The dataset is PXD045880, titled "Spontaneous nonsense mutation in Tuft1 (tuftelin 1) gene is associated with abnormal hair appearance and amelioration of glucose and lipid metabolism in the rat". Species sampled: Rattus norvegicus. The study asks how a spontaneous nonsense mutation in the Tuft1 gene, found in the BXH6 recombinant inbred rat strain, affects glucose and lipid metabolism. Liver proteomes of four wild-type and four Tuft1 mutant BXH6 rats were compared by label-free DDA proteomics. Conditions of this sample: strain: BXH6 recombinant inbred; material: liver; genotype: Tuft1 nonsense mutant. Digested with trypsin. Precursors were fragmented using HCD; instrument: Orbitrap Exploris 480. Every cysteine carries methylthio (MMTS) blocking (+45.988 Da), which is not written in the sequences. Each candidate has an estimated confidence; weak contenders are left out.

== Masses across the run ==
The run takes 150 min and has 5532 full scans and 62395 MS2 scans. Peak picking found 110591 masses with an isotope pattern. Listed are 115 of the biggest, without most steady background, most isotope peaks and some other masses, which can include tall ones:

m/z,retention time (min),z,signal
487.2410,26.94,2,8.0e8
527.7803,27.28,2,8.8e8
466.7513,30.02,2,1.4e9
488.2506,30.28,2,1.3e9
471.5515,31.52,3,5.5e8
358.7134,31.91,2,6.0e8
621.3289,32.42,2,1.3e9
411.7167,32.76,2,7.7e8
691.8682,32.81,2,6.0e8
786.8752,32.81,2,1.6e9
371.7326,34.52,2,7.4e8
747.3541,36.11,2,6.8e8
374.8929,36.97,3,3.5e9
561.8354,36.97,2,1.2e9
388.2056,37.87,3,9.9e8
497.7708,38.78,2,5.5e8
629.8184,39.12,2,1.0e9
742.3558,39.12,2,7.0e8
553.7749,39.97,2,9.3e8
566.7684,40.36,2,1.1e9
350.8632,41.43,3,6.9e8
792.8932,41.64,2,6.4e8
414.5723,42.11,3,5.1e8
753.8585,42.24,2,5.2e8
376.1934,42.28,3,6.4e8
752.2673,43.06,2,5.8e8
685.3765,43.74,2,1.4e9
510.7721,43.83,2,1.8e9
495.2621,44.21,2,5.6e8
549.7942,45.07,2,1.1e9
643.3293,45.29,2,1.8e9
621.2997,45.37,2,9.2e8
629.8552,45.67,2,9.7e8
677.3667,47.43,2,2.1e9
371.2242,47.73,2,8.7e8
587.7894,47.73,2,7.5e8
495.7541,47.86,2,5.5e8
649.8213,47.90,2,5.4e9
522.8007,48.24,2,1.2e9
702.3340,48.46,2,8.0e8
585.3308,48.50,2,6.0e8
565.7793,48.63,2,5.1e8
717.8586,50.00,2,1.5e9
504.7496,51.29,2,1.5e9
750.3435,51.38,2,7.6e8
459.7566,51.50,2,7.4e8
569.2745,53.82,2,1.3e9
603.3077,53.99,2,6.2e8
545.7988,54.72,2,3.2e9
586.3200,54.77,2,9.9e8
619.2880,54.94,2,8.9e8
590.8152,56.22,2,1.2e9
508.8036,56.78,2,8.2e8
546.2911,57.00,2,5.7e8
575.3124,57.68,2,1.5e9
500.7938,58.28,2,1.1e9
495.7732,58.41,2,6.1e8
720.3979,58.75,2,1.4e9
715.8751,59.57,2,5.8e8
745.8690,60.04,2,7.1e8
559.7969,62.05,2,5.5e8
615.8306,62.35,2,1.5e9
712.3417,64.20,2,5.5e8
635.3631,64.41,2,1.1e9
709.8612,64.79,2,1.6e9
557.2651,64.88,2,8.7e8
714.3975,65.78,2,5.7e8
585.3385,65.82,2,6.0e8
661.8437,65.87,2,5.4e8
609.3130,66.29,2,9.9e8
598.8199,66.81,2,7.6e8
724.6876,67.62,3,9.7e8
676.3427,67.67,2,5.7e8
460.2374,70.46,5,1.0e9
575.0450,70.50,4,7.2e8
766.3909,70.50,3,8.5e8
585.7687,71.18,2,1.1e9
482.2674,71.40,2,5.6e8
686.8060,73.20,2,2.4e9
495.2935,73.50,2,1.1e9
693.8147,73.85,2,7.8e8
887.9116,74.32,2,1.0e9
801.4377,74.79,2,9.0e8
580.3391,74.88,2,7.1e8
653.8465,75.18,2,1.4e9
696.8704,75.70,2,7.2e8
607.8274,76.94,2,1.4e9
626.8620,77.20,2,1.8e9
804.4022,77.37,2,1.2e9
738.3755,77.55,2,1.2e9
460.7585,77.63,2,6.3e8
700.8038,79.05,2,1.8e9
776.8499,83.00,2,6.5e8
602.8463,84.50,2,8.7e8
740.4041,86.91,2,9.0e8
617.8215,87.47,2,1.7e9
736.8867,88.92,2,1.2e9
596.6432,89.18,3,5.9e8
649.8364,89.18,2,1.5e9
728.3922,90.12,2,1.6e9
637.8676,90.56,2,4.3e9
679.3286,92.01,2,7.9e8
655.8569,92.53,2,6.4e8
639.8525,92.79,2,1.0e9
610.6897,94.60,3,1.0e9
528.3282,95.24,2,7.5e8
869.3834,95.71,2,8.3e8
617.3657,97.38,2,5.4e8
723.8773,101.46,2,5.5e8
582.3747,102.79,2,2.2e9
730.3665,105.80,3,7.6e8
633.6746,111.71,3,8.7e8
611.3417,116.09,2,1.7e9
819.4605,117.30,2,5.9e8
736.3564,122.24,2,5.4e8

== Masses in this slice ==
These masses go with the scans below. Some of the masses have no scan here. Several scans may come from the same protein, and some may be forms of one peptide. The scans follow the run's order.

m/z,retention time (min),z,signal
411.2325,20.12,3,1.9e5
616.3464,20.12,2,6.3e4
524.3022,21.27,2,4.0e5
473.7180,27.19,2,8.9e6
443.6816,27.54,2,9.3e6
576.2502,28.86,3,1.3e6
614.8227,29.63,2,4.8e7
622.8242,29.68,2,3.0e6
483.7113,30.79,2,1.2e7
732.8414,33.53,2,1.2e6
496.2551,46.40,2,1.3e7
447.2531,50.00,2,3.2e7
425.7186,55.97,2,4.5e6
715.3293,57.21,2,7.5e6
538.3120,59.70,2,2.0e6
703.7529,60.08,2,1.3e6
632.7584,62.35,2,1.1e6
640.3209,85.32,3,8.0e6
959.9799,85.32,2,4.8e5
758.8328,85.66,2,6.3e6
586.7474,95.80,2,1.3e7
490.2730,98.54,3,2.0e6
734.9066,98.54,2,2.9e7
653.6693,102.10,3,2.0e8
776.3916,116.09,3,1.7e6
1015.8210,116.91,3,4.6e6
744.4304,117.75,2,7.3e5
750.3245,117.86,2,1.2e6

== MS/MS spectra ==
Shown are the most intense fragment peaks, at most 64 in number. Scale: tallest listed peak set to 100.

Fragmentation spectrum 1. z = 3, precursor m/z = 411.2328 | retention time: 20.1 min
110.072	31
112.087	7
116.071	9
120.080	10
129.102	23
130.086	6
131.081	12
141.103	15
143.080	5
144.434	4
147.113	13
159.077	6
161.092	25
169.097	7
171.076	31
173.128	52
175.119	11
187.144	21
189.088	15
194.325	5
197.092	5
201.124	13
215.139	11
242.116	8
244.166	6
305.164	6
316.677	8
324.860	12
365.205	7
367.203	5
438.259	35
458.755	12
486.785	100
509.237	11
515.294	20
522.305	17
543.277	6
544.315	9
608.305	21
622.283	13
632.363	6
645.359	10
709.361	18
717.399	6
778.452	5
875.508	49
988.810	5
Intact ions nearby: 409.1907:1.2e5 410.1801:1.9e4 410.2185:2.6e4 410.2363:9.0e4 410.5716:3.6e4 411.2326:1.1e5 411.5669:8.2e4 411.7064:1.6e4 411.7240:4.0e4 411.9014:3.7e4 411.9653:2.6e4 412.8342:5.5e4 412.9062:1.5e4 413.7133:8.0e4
Fragment assignments:
112.087 → imm R-NH3
129.102 → y1-H2O
130.086 → y1-NH3
131.081 → SA-CO internal
141.103 → AP-CO internal
147.113 → y1
159.077 → SA internal
161.092 → a2
169.097 → AP internal
171.076 → b2-H2O
189.088 → b2
242.116 → b3-H2O
244.166 → y2
324.860 → y9³⁺
438.259 → y8²⁺
486.785 → y9²⁺
522.305 → y10²⁺
778.452 → y7
875.508 → y8
Sequence: TSAPPSRPPPPK
Chance of being right: 0.95
From: Bridging integrator 2 (Bin2, Q68FR2)

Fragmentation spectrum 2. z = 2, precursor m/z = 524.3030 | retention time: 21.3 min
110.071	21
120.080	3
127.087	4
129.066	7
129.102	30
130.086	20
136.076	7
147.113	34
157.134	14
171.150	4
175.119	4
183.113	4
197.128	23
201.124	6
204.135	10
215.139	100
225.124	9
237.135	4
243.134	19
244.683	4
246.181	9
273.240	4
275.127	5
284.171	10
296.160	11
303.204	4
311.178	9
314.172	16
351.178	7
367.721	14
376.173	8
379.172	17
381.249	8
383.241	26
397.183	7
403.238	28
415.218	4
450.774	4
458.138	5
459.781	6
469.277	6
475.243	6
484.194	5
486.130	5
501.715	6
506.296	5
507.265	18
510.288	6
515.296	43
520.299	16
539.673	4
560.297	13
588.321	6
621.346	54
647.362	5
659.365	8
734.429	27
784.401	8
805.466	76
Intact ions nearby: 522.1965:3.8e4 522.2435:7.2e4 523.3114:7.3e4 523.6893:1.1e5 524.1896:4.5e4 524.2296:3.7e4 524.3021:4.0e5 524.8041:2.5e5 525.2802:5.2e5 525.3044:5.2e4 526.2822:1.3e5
Fragment assignments:
110.071 → imm H
129.102 → y1-H2O
130.086 → y1-NH3
147.113 → y1
215.139 → a2
225.124 → b2-H2O
237.135 → HV internal
243.134 → b2
246.181 → y2
275.127 → HH internal
296.160 → b3-H2O
311.178 → y5²⁺
314.172 → b3
367.721 → y6²⁺
376.173 → THH internal
383.241 → y3
403.238 → y7²⁺
450.774 → y8-H2O²⁺
459.781 → y8²⁺
475.243 → THHV internal
510.288 → b5-H2O
515.296 → precursor-H2O²⁺
520.299 → y4
621.346 → y5
734.429 → y6
784.401 → b7-H2O
805.466 → y7
Sequence: EIAITHHVK
Chance of being right: 0.99
From: a variant or close relative of Ribosomal protein S6 kinase alpha-1 (Rps6ka1, Q63531)

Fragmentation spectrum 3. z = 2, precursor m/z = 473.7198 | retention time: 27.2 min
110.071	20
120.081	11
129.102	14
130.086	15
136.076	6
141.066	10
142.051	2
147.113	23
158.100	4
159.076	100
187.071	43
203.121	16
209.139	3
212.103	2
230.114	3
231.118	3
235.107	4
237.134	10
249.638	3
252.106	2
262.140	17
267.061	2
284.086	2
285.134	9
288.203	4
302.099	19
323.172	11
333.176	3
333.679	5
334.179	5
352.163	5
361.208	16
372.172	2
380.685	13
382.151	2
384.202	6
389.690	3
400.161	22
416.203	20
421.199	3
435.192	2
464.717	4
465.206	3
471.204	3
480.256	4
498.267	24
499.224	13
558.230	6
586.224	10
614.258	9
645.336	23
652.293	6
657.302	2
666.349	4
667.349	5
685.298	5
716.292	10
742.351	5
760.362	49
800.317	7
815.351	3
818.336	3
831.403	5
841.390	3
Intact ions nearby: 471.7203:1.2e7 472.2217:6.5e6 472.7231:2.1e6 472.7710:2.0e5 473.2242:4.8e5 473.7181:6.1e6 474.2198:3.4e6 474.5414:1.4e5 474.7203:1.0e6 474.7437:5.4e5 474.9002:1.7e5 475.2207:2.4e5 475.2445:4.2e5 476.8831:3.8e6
Fragment assignments:
110.071 → imm H
120.081 → imm F
129.102 → y1-H2O
130.086 → y1-NH3
147.113 → y1
159.076 → a2
187.071 → b2
209.139 → HV-CO internal
237.134 → HV internal
249.638 → y4²⁺
262.140 → y2
284.086 → b3-H2O
285.134 → FH internal
302.099 → b3
323.172 → y5²⁺
352.163 → HVD internal
361.208 → y3
372.172 → y6-NH3²⁺
380.685 → y6²⁺
384.202 → FHV internal
400.161 → DFH internal
416.203 → y7²⁺
465.206 → precursor-NH3²⁺
480.256 → y4-H2O
498.267 → y4
558.230 → a5
586.224 → b5
645.336 → y5
657.302 → a6
685.298 → b6
742.351 → y6-H2O
760.362 → y6
800.317 → b7
831.403 → y7
Sequence: DADFHVDK
Chance of being right: 0.99
From: Alpha-1-antiproteinase (Serpina1, P17475)

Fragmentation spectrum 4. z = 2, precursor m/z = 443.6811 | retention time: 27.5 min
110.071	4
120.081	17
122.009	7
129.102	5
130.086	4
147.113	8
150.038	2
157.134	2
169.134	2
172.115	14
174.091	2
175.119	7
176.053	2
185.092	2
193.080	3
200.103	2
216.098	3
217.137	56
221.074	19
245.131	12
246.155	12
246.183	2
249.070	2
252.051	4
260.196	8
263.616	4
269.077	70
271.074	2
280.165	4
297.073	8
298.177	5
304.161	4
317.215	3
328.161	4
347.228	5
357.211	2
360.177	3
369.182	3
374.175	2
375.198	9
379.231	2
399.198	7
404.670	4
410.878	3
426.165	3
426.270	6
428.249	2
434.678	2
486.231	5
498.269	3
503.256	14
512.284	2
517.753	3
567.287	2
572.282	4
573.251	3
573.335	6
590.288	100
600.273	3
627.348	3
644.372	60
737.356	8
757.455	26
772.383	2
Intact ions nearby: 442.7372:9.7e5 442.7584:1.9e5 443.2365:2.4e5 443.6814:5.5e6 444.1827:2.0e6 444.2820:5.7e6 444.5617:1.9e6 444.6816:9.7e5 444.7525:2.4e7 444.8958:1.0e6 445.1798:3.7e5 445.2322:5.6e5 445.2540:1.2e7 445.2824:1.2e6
Fragment assignments:
120.081 → imm F
122.009 → a1
175.119 → y1
216.098 → SQ internal
246.155 → y2
269.077 → a2
297.073 → b2
360.177 → y6-H2O²⁺
369.182 → y6²⁺
375.198 → y3
434.678 → precursor-H2O²⁺
486.231 → y4-NH3
503.256 → y4
572.282 → y5-H2O
590.288 → y5
737.356 → y6
Sequence: CFSQEAR
Chance of being right: 0.99
From: Gamma-butyrobetaine dioxygenase (Bbox1, Q9QZU7)

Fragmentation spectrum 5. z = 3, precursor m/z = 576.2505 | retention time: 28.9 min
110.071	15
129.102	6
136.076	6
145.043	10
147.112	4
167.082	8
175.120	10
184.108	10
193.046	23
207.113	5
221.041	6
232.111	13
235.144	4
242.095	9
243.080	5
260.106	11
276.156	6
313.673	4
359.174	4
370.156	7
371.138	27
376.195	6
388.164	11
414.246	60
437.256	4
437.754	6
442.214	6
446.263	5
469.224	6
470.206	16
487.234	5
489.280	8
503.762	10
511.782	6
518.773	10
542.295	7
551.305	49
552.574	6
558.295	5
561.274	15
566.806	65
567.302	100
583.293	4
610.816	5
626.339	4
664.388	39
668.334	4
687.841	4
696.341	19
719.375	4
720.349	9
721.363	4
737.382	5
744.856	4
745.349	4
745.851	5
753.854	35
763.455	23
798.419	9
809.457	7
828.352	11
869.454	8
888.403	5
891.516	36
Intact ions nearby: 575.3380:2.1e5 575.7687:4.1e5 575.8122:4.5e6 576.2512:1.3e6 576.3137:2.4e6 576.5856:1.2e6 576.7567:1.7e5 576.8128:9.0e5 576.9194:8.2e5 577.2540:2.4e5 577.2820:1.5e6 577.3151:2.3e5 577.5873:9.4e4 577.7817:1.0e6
Fragment assignments:
110.071 → imm H
175.120 → y1
193.046 → a2
221.041 → b2
313.673 → y5²⁺
359.174 → y3-NH3
376.195 → y3
489.280 → y4
503.762 → y9²⁺
552.574 → y15³⁺
561.274 → y10²⁺
610.816 → y11²⁺
626.339 → y5
687.841 → y13-NH3²⁺
696.341 → y13²⁺
744.856 → y14-H2O²⁺
745.349 → y14-NH3²⁺
745.851 → y14-NH3²⁺ 13C
753.854 → y14²⁺
798.419 → y7
828.352 → y15²⁺
869.454 → y8
Sequence: ACDGNVDHAATHISNR
Chance of being right: 0.99
From: Negative regulator of ubiquitin-like proteins 1 (Nub1, A0ABK0LZ87)
Likely co-fragmented peptide: QMQVLHPAAR (2+, m/z 575.81): b2 260.106, b3 388.164, y4 414.246, b4 487.234, y5 551.305, y6 664.388, y7 763.455, y8 891.516

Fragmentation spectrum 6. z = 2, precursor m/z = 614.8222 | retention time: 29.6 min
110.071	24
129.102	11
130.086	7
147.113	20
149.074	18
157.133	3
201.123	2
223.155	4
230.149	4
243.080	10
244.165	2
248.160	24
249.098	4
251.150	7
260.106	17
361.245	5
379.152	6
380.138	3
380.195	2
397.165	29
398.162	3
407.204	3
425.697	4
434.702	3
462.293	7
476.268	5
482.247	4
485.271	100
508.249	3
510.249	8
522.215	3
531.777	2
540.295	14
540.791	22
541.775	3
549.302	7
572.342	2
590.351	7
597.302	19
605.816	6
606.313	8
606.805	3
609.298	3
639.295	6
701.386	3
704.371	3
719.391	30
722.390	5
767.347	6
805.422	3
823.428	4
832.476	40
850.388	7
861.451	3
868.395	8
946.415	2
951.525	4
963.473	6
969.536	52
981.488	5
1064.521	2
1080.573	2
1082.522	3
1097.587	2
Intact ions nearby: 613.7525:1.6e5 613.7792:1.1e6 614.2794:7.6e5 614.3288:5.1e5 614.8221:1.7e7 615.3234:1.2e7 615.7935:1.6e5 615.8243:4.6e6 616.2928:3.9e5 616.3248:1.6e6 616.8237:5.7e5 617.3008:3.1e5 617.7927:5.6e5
Fragment assignments:
110.071 → imm H
129.102 → y1-H2O
130.086 → y1-NH3
147.113 → y1
223.155 → HL-CO internal
230.149 → y2-H2O
243.080 → b2-NH3
248.160 → y2
251.150 → HL internal
260.106 → b2
361.245 → y3
379.152 → b3-H2O
380.138 → b3-NH3
380.195 → HLE internal
397.165 → b3
425.697 → b7-H2O²⁺
434.702 → b7²⁺
462.293 → y4
476.268 → y8-H2O²⁺
485.271 → y8²⁺
508.249 → QHLE internal
510.249 → b4
540.295 → y9-H2O²⁺
540.791 → y9-NH3²⁺
549.302 → y9²⁺
572.342 → y5-H2O
590.351 → y5
605.816 → precursor-H2O²⁺
606.313 → precursor-NH3²⁺
639.295 → b5
701.386 → y6-H2O
719.391 → y6
767.347 → b6
832.476 → y7
850.388 → b7-H2O
868.395 → b7
951.525 → y8-H2O
963.473 → b8-H2O
969.536 → y8
981.488 → b8
1064.521 → b9-H2O
1080.573 → y9-NH3
1082.522 → b9
1097.587 → y9
Sequence: MQHLEQTLTK
Chance of being right: 0.99
From: Alpha-1-antiproteinase (Serpina1, P17475)

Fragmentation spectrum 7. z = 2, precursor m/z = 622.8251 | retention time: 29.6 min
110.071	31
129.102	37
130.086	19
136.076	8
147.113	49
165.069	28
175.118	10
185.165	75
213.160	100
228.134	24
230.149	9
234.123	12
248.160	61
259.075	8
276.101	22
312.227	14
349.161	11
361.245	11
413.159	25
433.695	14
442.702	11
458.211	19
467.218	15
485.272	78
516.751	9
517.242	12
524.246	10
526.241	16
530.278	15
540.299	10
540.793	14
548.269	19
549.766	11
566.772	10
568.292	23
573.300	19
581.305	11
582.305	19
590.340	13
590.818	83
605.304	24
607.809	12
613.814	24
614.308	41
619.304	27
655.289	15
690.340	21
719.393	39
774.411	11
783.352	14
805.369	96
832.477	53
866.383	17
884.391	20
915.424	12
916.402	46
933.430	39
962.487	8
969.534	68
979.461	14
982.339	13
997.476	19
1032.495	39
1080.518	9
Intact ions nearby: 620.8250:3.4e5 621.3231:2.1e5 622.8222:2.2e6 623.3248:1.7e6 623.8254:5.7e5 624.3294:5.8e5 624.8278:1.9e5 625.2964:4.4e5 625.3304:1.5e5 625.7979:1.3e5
Relative to scan 6, the neutral mass is about 16.01 Da heavier. The peaks in common include that scan's y1, y2, y3, y6, y7, y8 and y8²⁺. Shifted by that mass, divided by the ion's charge: that scan's b5 to 655.289, b6 to 783.352, b7 to 884.391, b7²⁺ to 442.702, b8 to 997.476.
Fragment assignments:
110.071 → imm H
129.102 → y1-H2O
130.086 → y1-NH3
147.113 → y1
230.149 → y2-H2O
248.160 → y2
259.075 → b2-NH3
276.101 → b2
349.161 → b3-CH4SO
361.245 → y3
413.159 → b3
433.695 → b7-H2O²⁺
442.702 → b7²⁺
485.272 → y8²⁺
526.241 → b4
540.299 → y9-H2O²⁺
540.793 → y9-NH3²⁺
549.766 → b9²⁺
590.818 → precursor-CH4SO²⁺
613.814 → precursor-H2O²⁺
614.308 → precursor-NH3²⁺
655.289 → b5
719.393 → y6
783.352 → b6
832.477 → y7
866.383 → b7-H2O
884.391 → b7
969.534 → y8
979.461 → b8-H2O
997.476 → b8
1080.518 → b9-H2O
Sequence: M[Oxidation]QHLEQTLTK
Chance of being right: 0.90
From: Alpha-1-antiproteinase (Serpina1, P17475)

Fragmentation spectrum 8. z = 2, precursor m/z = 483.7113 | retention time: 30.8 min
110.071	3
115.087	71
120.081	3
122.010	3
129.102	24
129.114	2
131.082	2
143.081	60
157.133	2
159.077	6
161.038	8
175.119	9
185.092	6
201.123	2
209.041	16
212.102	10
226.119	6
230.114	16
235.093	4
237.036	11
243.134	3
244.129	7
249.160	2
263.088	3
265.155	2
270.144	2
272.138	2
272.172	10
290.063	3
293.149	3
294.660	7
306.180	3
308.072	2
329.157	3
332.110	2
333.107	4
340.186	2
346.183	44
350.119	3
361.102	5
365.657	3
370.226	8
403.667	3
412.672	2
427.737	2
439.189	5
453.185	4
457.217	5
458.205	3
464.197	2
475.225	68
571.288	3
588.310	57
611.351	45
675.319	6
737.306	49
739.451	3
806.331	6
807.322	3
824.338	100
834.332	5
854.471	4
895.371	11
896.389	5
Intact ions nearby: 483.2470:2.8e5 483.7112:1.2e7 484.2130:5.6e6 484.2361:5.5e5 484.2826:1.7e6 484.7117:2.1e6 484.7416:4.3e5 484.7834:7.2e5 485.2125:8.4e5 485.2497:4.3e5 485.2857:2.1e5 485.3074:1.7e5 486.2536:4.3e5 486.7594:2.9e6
Fragment assignments:
115.087 → a2
129.114 → imm R
131.082 → AS-CO internal
143.081 → b2
159.077 → AS internal
175.119 → y1
209.041 → SC-CO internal
212.102 → b3-H2O
230.114 → b3
235.093 → CL-CO internal
237.036 → SC internal
243.134 → LE internal
263.088 → CL internal
272.138 → y2-NH3
290.063 → ASC-H2O internal
294.660 → y5²⁺
308.072 → ASC internal
329.157 → y3-NH3
332.110 → SCL-H2O internal
346.183 → y3
350.119 → SCL internal
361.102 → b4-H2O
403.667 → y7-H2O²⁺
412.672 → y7²⁺
439.189 → y8-H2O²⁺
457.217 → y4-H2O
475.225 → y4
571.288 → y5-NH3
588.310 → y5
737.306 → y6
806.331 → y7-H2O
824.338 → y7
895.371 → y8
Sequence: AASCLEGNR
Chance of being right: 0.99
From: 6-phosphogluconolactonase (Pgls, P85971)

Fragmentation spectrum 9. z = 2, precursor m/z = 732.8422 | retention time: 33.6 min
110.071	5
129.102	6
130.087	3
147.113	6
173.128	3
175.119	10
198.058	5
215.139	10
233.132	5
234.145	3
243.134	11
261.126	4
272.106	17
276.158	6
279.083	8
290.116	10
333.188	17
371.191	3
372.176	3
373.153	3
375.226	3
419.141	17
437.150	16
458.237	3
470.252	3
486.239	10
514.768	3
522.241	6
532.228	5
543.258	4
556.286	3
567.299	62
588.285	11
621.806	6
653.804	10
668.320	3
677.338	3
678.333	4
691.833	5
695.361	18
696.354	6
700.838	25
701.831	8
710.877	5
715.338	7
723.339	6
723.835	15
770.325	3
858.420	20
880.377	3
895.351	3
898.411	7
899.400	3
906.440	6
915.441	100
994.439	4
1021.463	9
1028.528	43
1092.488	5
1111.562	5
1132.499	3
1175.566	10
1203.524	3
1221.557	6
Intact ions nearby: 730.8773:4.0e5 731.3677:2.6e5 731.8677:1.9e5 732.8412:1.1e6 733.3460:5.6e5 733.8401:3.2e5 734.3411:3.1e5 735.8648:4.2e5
Fragment assignments:
110.071 → imm H
175.119 → y1
233.132 → M[Oxidation]I-CO internal
261.126 → M[Oxidation]I internal
272.106 → b3-H2O
279.083 → MM[Oxidation] internal
290.116 → b3
333.188 → y3
373.153 → b4-CH4SO
419.141 → b4-H2O
437.150 → b4
470.252 → y4
486.239 → b5-CH4SO
514.768 → y9²⁺
532.228 → b5-H2O
543.258 → b6-CH4SO
556.286 → y10-CH4SO²⁺
567.299 → y5
588.285 → y10²⁺
621.806 → y11-CH4SO²⁺
653.804 → y11²⁺
677.338 → y6-H2O
678.333 → y6-NH3
695.361 → y6
700.838 → precursor-CH4SO²⁺
723.835 → precursor-H2O²⁺
770.325 → b7
858.420 → y7
880.377 → b8-H2O
898.411 → y8-NH3
915.441 → y8
1028.528 → y9
1111.562 → y10-CH4SO
1132.499 → b10
1175.566 → y10
Sequence: GTMM[Oxidation]IGYQPHGTR
Chance of being right: 0.99
From: Cysteine sulfinic acid decarboxylase (Csad, Q64611)

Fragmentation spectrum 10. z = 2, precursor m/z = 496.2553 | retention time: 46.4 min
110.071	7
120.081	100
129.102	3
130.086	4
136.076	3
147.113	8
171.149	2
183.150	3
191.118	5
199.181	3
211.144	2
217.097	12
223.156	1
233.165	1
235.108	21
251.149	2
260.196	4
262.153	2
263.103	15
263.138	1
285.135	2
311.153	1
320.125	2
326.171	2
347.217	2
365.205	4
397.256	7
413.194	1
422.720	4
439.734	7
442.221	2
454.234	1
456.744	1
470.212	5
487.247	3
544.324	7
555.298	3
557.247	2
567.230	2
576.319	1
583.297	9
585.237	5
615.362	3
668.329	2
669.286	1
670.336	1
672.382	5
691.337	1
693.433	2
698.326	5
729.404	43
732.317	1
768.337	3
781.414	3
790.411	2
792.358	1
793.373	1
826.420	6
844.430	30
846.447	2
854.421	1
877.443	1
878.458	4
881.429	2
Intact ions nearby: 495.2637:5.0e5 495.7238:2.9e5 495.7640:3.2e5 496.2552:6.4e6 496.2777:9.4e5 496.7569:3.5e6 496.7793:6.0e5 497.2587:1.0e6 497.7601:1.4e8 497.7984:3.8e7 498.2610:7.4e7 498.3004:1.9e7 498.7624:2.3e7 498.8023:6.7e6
Fragment assignments:
110.071 → imm H
120.081 → imm F
129.102 → y1-H2O
130.086 → y1-NH3
147.113 → y1
223.156 → HL-CO internal
235.108 → a2
251.149 → HL internal
260.196 → y2
263.103 → b2
285.135 → FH internal
320.125 → b3
365.205 → y7²⁺
397.256 → y3
413.194 → GAFH internal
422.720 → y8²⁺
487.247 → precursor-H2O²⁺
544.324 → y4
615.362 → y5
672.382 → y6
729.404 → y7
732.317 → b7
826.420 → y8-H2O
844.430 → y8
Sequence: FDGGAFHLK
Chance of being right: 0.99
From: Hydroxyproline dehydrogenase (Prodh2, Q2V057)

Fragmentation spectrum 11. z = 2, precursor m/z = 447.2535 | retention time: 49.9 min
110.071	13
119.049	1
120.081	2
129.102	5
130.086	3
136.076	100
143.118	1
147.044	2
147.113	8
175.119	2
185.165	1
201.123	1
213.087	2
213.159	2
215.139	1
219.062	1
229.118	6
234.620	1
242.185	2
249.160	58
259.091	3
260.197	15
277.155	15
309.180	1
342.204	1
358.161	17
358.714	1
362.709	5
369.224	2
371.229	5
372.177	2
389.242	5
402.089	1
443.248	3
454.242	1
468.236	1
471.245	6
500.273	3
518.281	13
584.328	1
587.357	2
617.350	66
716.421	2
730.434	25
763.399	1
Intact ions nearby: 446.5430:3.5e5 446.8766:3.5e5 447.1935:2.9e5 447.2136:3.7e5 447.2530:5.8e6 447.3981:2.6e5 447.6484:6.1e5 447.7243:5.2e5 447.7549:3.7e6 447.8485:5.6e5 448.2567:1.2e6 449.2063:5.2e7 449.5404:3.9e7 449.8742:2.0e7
Fragment assignments:
129.102 → y1-H2O
130.086 → y1-NH3
136.076 → imm Y
147.113 → y1
185.165 → LV-CO internal
201.123 → VE-CO internal
213.159 → LV internal
229.118 → VE internal
242.185 → y2-H2O
249.160 → a2
259.091 → EE internal
260.197 → y2
277.155 → b2
309.180 → y5²⁺
342.204 → LVE internal
358.161 → VEE internal
371.229 → y3-H2O
372.177 → EEI internal
389.242 → y3
471.245 → LVEE internal
500.273 → y4-H2O
518.281 → y4
617.350 → y5
730.434 → y6
Sequence: YLVEEIK
Chance of being right: 0.99
From: Cysteine sulfinic acid decarboxylase (Csad, Q64611)

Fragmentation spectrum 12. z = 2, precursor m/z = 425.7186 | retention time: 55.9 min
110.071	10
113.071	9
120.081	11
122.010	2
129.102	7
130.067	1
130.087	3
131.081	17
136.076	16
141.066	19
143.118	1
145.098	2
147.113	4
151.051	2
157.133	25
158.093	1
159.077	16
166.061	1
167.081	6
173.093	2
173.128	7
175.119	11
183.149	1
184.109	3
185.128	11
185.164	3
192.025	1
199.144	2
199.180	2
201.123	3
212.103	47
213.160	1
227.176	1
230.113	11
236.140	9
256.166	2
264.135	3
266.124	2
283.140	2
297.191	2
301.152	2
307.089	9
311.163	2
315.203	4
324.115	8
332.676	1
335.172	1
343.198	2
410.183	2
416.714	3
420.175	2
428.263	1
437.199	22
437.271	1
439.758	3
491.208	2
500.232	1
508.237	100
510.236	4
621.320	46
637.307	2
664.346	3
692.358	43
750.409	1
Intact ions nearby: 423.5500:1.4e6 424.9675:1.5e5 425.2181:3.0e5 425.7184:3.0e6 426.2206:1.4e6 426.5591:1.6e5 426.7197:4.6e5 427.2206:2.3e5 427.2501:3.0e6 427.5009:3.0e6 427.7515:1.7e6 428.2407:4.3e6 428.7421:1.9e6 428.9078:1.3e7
Fragment assignments:
131.081 → a2
141.066 → b2-H2O
145.098 → TA-CO internal
157.133 → AI-CO internal
158.093 → y1-NH3
159.077 → b2
173.093 → TA internal
175.119 → y1
185.128 → AI internal
212.103 → b3-H2O
230.113 → b3
256.166 → AIA internal
307.089 → y2-NH3
311.163 → y5²⁺
315.203 → a4
324.115 → y2
343.198 → b4
416.714 → precursor-H2O²⁺
420.175 → y3-NH3
437.199 → y3
491.208 → y4-NH3
508.237 → y4
621.320 → y5
692.358 → y6
Sequence: GTAIAICR
Chance of being right: 0.99
From: Sarcoplasmic/endoplasmic reticulum calcium ATPase 1 (Atp2a1, Q64578)

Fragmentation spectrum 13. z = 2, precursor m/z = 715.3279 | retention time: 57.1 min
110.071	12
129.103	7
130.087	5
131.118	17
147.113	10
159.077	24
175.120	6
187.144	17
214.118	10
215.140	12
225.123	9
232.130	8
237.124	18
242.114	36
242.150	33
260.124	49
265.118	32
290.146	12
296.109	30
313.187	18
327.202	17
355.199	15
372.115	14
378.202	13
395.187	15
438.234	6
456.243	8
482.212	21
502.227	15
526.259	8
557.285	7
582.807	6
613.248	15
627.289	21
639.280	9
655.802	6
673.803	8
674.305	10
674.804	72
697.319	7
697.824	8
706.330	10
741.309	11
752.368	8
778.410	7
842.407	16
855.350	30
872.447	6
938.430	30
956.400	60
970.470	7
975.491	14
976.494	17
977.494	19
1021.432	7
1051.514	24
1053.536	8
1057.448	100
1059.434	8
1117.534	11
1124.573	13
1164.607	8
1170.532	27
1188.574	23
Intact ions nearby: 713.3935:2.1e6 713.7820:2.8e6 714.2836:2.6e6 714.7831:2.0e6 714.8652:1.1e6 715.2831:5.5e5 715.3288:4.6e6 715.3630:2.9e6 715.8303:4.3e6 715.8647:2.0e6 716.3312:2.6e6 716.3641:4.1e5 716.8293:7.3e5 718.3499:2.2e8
Fragment assignments:
129.103 → y1-H2O
130.087 → y1-NH3
147.113 → y1
159.077 → b2
187.144 → TL-CO internal
215.140 → TL internal
232.130 → a3
242.114 → b3-H2O
260.124 → b3
296.109 → y2
355.199 → b4-H2O
456.243 → b5-H2O
482.212 → y4
613.248 → y5
627.289 → y11-H2O²⁺
655.802 → y12-H2O²⁺
706.330 → precursor-H2O²⁺
741.309 → y6
855.350 → y7
956.400 → y8
1057.448 → y9
1170.532 → y10
Sequence: TGTLTTNQMSVCK
Chance of being right: 0.99
From: Sarcoplasmic/endoplasmic reticulum calcium ATPase 1 (Atp2a1, Q64578)
Likely co-fragmented peptide: LQAFQGYQVTM[Oxidation]K (2+, m/z 715.37): b2 242.150, b3 313.187, y7 842.407, y8 970.470, y9 1117.534, y10 1188.574

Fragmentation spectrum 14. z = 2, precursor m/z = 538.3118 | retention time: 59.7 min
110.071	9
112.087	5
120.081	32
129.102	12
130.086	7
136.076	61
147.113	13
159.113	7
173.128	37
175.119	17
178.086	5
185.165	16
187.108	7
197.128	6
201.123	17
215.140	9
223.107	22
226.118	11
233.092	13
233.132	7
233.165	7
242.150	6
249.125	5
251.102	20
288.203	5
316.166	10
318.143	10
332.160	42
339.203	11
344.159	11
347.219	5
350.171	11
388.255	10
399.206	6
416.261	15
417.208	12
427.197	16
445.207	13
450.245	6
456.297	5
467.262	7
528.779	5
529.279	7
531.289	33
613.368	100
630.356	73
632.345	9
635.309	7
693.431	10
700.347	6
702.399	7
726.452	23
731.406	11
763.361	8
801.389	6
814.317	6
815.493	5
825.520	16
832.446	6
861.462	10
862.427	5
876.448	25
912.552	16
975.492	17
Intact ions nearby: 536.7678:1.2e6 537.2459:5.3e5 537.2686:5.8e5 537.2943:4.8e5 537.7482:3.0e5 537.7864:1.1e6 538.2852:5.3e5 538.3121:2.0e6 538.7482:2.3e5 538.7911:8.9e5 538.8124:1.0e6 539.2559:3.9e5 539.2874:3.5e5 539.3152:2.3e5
Fragment assignments:
129.102 → y1-H2O
130.086 → y1-NH3
136.076 → imm Y
147.113 → y1
223.107 → a2
233.092 → b2-H2O
251.102 → b2
332.160 → b3-H2O
339.203 → IPQ internal
350.171 → b3
388.255 → y3
467.262 → PQIQ internal
613.368 → y5
726.452 → y6
825.520 → y7
912.552 → y8
Sequence: YSVIPQIQK
Chance of being right: 0.99
From: F-box only protein 4 (Fbxo4, A6KGC3)

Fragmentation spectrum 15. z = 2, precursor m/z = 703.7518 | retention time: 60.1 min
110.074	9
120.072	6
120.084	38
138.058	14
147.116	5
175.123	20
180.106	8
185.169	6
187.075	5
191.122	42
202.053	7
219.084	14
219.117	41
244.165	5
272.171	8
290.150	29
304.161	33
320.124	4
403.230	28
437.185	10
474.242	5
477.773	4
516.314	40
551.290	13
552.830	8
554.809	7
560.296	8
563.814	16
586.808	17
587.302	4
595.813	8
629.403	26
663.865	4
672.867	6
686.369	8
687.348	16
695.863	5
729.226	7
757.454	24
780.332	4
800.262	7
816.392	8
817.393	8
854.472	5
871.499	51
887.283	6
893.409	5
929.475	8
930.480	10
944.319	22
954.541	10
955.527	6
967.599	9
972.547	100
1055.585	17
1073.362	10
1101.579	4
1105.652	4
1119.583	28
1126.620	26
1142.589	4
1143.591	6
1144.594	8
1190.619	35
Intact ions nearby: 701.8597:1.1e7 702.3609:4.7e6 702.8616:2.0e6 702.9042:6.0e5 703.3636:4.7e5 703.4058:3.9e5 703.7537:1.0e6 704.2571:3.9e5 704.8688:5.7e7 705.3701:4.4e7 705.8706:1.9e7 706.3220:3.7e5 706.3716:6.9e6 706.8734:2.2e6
Fragment assignments:
120.084 → imm F
729.226 → y5
800.262 → y6
887.283 → y7
944.319 → y8
1073.362 → y9
Sequence: EGFEGSACQCQR
Chance of being right: 0.90
From: Integrin beta (Itgb2, A0A9K3Y824)

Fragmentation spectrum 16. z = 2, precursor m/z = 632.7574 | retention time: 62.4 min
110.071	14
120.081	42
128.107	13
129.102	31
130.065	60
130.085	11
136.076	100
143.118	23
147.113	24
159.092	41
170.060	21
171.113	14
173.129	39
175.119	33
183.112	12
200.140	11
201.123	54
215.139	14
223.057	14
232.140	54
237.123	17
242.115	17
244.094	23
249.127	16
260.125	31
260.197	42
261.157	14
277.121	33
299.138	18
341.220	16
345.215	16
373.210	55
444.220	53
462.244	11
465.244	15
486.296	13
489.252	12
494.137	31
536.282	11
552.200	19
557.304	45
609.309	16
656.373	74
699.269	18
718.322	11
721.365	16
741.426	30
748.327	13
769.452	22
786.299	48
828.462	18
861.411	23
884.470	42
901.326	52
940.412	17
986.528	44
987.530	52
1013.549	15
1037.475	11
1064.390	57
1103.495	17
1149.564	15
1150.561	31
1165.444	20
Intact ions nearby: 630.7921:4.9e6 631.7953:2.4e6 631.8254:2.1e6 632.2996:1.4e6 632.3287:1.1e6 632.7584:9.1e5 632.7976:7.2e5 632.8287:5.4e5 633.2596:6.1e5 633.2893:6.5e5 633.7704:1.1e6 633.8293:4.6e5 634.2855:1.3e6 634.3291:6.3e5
Fragment assignments:
120.081 → imm F
136.076 → imm Y
173.129 → a2
175.119 → y1
183.112 → b2-H2O
201.123 → b2
552.200 → y4
699.269 → y5
786.299 → y6
901.326 → y7
1064.390 → y8
1165.444 → y9
Sequence: VTYDSFCNNR
Chance of being right: 0.99
From: Integrin beta (Itgb2, A0A9K3Y824)
Likely co-fragmented peptide: CTQDIVLPDGR (2+, m/z 631.80): y2 232.140, y4 444.220, b4 494.137, y5 557.304, y6 656.373, y7 769.452

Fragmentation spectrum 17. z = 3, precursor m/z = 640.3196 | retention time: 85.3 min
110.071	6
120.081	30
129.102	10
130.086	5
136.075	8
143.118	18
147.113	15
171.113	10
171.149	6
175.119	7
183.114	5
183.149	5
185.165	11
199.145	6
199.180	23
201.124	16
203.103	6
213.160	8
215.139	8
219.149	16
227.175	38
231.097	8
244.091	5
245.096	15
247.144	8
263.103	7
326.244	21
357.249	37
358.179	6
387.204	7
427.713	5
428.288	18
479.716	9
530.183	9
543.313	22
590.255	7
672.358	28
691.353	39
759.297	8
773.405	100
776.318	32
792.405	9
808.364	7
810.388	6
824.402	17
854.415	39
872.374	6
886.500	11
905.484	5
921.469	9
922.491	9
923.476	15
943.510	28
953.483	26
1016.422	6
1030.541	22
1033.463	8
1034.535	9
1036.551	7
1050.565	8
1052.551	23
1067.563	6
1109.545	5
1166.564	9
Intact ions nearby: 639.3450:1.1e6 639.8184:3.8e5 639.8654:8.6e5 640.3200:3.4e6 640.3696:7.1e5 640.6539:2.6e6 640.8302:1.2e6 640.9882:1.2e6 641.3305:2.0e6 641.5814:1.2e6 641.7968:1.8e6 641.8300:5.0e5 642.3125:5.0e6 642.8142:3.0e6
Fragment assignments:
120.081 → imm F
129.102 → y1-H2O
130.086 → y1-NH3
143.118 → GI-CO internal
147.113 → y1
171.113 → GI internal
183.114 → LS-H2O internal
201.124 → LS internal
203.103 → TE-CO internal
215.139 → IT internal
219.149 → a2
231.097 → TE internal
247.144 → b2
357.249 → y3
387.204 → y7²⁺
428.288 → y4
543.313 → y5
590.255 → b5
672.358 → y6
759.297 → b7-NH3
773.405 → y7
776.318 → b7
872.374 → b8-NH3
886.500 → y8
943.510 → y9
1016.422 → b10-NH3
1030.541 → y10
1033.463 → b10
Sequence: VFNNDADLSGITEDAPLK
Chance of being right: 0.99
From: Alpha-1-antiproteinase (Serpina1, P17475)

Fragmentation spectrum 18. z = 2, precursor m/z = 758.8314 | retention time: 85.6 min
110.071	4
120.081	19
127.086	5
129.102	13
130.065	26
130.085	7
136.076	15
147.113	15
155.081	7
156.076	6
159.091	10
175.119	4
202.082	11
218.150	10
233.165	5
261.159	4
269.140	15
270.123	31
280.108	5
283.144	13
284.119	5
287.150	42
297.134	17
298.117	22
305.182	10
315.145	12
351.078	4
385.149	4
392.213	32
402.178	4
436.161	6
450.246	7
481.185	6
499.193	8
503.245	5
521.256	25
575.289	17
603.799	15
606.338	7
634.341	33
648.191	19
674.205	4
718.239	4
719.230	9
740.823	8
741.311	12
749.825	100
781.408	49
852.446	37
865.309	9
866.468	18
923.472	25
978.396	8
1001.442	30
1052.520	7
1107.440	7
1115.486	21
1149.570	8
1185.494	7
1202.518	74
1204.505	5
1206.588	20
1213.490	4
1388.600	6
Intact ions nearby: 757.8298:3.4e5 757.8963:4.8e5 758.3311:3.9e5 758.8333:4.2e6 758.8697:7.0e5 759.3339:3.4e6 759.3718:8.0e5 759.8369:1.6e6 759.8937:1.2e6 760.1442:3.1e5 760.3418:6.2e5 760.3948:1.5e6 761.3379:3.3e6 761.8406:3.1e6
Fragment assignments:
120.081 → imm F
129.102 → y1-H2O
130.085 → y1-NH3
147.113 → y1
159.091 → imm W
202.082 → SN internal
218.150 → y2
233.165 → FL-CO internal
261.159 → FL internal
287.150 → a2
297.134 → b2-H2O
298.117 → b2-NH3
305.182 → y3
315.145 → b2
351.078 → SNC internal
385.149 → b3-NH3
392.213 → y4
402.178 → b3
499.193 → b4-NH3
503.245 → y5-H2O
521.256 → y5
634.341 → y6
648.191 → b5-NH3
718.239 → b6-H2O
719.230 → b6-NH3
749.825 → precursor-H2O²⁺
781.408 → y7
852.446 → y8
865.309 → b7-H2O
978.396 → b8-H2O
1001.442 → y9
1107.440 → b9-H2O
1115.486 → y10
1185.494 → y11-NH3
1202.518 → y11
1388.600 → y12
Sequence: QWSNCAFLESSAK
Chance of being right: 0.99
From: Ras-related protein Rap-1b (Rap1b, Q62636)

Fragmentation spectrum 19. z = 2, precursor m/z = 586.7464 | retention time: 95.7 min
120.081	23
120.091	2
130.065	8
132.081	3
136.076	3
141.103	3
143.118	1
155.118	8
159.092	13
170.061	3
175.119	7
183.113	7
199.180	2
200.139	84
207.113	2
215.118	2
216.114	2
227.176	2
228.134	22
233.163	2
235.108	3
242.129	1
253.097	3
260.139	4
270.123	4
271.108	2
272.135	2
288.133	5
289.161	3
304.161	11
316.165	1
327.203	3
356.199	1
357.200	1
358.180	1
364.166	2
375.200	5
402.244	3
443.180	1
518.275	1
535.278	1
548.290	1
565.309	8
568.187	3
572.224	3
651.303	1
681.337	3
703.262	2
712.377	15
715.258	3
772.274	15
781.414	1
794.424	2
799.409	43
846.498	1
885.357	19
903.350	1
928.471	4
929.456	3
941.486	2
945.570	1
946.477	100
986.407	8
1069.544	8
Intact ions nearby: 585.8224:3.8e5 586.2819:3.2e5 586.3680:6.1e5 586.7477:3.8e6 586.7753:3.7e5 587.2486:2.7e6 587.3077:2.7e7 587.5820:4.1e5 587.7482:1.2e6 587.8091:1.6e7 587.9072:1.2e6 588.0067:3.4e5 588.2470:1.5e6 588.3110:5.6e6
Fragment assignments:
120.081 → imm F
159.092 → imm W
175.119 → y1
260.139 → a2
270.123 → b2-H2O
288.133 → b2
304.161 → y2
443.180 → y7²⁺
568.187 → y4
715.258 → y5
772.274 → y6
885.357 → y7
986.407 → y8
Sequence: WTLGFCDER
Chance of being right: 0.99
From: 6-phosphogluconolactonase (Pgls, P85971)

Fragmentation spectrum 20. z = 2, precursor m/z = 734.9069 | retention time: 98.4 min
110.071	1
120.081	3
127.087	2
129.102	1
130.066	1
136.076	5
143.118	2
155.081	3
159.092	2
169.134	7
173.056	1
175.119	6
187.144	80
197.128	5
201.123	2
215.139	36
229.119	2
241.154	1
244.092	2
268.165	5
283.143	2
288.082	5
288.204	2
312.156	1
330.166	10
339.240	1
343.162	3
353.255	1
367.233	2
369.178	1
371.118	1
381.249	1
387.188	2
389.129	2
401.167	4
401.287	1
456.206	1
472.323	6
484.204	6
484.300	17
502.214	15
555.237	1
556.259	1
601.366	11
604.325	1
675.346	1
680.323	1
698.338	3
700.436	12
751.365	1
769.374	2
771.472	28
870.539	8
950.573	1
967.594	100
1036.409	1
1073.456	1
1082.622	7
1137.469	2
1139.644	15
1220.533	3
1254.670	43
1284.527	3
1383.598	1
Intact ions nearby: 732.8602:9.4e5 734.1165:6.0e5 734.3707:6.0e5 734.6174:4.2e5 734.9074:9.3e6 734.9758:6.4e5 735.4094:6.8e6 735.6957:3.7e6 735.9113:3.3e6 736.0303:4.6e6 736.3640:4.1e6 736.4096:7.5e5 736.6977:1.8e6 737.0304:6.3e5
Fragment assignments:
173.056 → DG internal
175.119 → y1
187.144 → a2
197.128 → b2-H2O
201.123 → LD-CO internal
215.139 → b2
229.119 → LD internal
268.165 → PVA internal
288.082 → DGD internal
288.204 → y2
312.156 → b3-H2O
330.166 → b3
367.233 → PVAV internal
369.178 → b4-H2O
387.188 → b4
401.167 → LDGD internal
401.287 → y3
472.323 → y4
484.204 → b5-H2O
484.300 → y9²⁺
502.214 → b5
601.366 → y5
680.323 → b7-H2O
698.338 → b7
700.436 → y6
751.365 → b8-H2O
769.374 → b8
771.472 → y7
870.539 → y8
950.573 → y9-NH3
967.594 → y9
1082.622 → y10
1139.644 → y11
1254.670 → y12
Sequence: TLDGDPVAVEALLR
Chance of being right: 0.99
From: Cysteine sulfinic acid decarboxylase (Csad, Q64611)

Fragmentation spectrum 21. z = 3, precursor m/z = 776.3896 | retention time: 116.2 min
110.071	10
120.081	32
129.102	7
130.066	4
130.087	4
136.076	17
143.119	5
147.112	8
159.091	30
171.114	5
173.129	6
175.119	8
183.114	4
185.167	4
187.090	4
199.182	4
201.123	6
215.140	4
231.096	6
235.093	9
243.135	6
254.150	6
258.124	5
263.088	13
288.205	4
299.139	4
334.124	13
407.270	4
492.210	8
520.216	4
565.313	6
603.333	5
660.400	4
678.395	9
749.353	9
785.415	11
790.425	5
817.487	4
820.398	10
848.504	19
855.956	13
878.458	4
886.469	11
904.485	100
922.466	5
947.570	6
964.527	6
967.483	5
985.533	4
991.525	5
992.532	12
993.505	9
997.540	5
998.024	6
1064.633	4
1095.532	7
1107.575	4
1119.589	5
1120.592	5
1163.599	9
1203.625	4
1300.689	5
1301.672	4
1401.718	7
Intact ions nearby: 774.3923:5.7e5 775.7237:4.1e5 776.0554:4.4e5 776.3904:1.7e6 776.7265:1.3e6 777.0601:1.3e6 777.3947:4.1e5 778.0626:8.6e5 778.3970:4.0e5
Fragment assignments:
110.071 → imm H
120.081 → imm F
143.119 → GL-CO internal
159.091 → imm W
171.114 → GL internal
173.129 → VT-CO internal
175.119 → y1
183.114 → VT-H2O internal
201.123 → VT internal
235.093 → a2
258.124 → AW internal
263.088 → b2
334.124 → b3
855.956 → y15²⁺
904.485 → y16²⁺
922.466 → y7
993.505 → y8
997.540 → y17²⁺
1163.599 → y10
1401.718 → y12
Sequence: LCAWPPLVTHGLAFQAWSQR
Chance of being right: 0.90
From: Hydroxyproline dehydrogenase (Prodh2, Q2V057)

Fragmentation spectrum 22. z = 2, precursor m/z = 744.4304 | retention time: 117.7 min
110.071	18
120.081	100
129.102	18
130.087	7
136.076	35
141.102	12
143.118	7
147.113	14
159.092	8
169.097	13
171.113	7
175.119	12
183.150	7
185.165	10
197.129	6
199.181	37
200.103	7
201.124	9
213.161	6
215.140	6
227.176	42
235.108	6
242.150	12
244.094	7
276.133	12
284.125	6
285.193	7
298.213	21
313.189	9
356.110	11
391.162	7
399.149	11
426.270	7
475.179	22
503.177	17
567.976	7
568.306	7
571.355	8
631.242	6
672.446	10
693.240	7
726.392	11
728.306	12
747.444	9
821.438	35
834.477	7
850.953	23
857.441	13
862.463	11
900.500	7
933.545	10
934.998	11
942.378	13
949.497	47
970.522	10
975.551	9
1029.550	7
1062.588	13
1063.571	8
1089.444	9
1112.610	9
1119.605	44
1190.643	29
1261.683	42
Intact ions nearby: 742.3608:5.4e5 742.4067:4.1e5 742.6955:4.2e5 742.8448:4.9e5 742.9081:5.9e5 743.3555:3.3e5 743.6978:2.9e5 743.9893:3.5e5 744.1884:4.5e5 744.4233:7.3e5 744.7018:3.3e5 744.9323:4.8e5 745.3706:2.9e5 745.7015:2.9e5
Fragment assignments:
175.119 → y1
199.181 → a2
200.103 → AAG internal
227.176 → b2
242.150 → AGL internal
298.213 → b3
313.189 → LAAG internal
426.270 → b5
672.446 → y6
821.438 → y7
949.497 → y8
1062.588 → y9
1119.605 → y10
1190.643 → y11
1261.683 → y12
Sequence: LLAAGLQCSALLLR
Chance of being right: 0.99
From: Cysteine sulfinic acid decarboxylase (Csad, Q64611)

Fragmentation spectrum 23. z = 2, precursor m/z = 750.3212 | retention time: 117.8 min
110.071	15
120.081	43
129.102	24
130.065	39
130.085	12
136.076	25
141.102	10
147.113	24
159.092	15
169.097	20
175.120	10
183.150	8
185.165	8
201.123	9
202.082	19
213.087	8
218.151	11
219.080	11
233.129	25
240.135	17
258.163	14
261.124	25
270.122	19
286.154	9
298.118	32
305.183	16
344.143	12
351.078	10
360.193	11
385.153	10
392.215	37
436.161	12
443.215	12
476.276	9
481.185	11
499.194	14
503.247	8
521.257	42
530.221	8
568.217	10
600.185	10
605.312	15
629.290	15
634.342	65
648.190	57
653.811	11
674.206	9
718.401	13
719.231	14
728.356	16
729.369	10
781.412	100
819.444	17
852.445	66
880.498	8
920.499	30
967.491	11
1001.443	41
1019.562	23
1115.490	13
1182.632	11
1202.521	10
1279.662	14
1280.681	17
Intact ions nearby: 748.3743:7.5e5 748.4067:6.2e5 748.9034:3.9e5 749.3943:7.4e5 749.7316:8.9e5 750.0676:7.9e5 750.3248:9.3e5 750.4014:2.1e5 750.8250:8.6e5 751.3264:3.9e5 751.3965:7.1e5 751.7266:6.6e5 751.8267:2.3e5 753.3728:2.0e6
Compared with scan 18, the neutral mass is about 17.02 Da lighter. Recurring here: that scan's y4, y5, y6, y7, y8, y9, y10 and y11. Moved by the same mass: that scan's b2 to 298.118, b3 to 385.153.
Fragment assignments:
120.081 → imm F
129.102 → y1-H2O
130.085 → y1-NH3
147.113 → y1
159.092 → imm W
201.123 → y2-NH3
202.082 → SN internal
218.151 → y2
270.122 → a2
298.118 → b2
305.183 → y3
351.078 → SNC internal
385.153 → b3
392.215 → y4
481.185 → b4-H2O
499.194 → b4
503.247 → y5-H2O
521.257 → y5
634.342 → y6
648.190 → b5
719.231 → b6
781.412 → y7
852.445 → y8
1001.443 → y9
1115.490 → y10
1202.521 → y11
Sequence: [Gln->pyro-Glu]-QWSNCAFLESSAK
Chance of being right: 0.99
From: Ras-related protein Rap-1b (Rap1b, Q62636)

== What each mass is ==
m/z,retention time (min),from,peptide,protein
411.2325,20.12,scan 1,TSAPPSRPPPPK,Bin2
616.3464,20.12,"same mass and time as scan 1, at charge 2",TSAPPSRPPPPK,Bin2
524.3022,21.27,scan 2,EIAITHHVK,a variant or close relative of Rps6ka1
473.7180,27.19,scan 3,DADFHVDK,Serpina1
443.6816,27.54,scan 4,CFSQEAR,Bbox1
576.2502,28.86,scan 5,ACDGNVDHAATHISNR,Nub1
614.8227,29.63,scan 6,MQHLEQTLTK,Serpina1
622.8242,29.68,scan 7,M[Oxidation]QHLEQTLTK,Serpina1
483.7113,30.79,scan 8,AASCLEGNR,Pgls
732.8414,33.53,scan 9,GTMM[Oxidation]IGYQPHGTR,Csad
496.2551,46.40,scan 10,FDGGAFHLK,Prodh2
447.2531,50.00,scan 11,YLVEEIK,Csad
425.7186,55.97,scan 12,GTAIAICR,Atp2a1
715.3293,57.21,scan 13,TGTLTTNQMSVCK,Atp2a1
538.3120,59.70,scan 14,YSVIPQIQK,Fbxo4
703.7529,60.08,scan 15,EGFEGSACQCQR,Itgb2
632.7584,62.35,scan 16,VTYDSFCNNR,Itgb2
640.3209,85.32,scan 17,VFNNDADLSGITEDAPLK,Serpina1
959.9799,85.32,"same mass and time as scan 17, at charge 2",VFNNDADLSGITEDAPLK,Serpina1
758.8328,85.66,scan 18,QWSNCAFLESSAK,Rap1b
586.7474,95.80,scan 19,WTLGFCDER,Pgls
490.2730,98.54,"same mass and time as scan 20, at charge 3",TLDGDPVAVEALLR,Csad
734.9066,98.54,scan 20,TLDGDPVAVEALLR,Csad
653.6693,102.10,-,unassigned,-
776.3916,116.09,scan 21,LCAWPPLVTHGLAFQAWSQR,Prodh2
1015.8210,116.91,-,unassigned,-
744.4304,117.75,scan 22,LLAAGLQCSALLLR,Csad
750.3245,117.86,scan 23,[Gln->pyro-Glu]-QWSNCAFLESSAK,Rap1b

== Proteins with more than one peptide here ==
- Scans 3, 6, 7 and 17: 3 peptides of Alpha-1-antiproteinase (Serpina1, P17475). These scans cover residues 223-230, 278-287 and 329-346 of its 411 residues.
- Scans 8 and 19: 2 peptides of 6-phosphogluconolactonase (Pgls, P85971). These scans cover residues 30-38 and 73-81 of its 257 residues.
- Scans 9, 11, 20 and 22: 4 peptides of Cysteine sulfinic acid decarboxylase (Csad, Q64611). These scans cover residues 9-22, 306-319, 390-396 and 449-461 of its 493 residues.
- Scans 10 and 21: 2 peptides of Hydroxyproline dehydrogenase (Prodh2, Q2V057). These scans cover residues 24-32 and 46-65 of its 456 residues.
- Scans 12 and 13: 2 peptides of Sarcoplasmic/endoplasmic reticulum calcium ATPase 1 (Atp2a1, Q64578). These scans cover residues 353-365 and 630-637 of its 994 residues.
- Scans 15 and 16: 2 peptides of Integrin beta (Itgb2, A0A9K3Y824). These scans cover residues 380-389 and 566-577 of its 768 residues.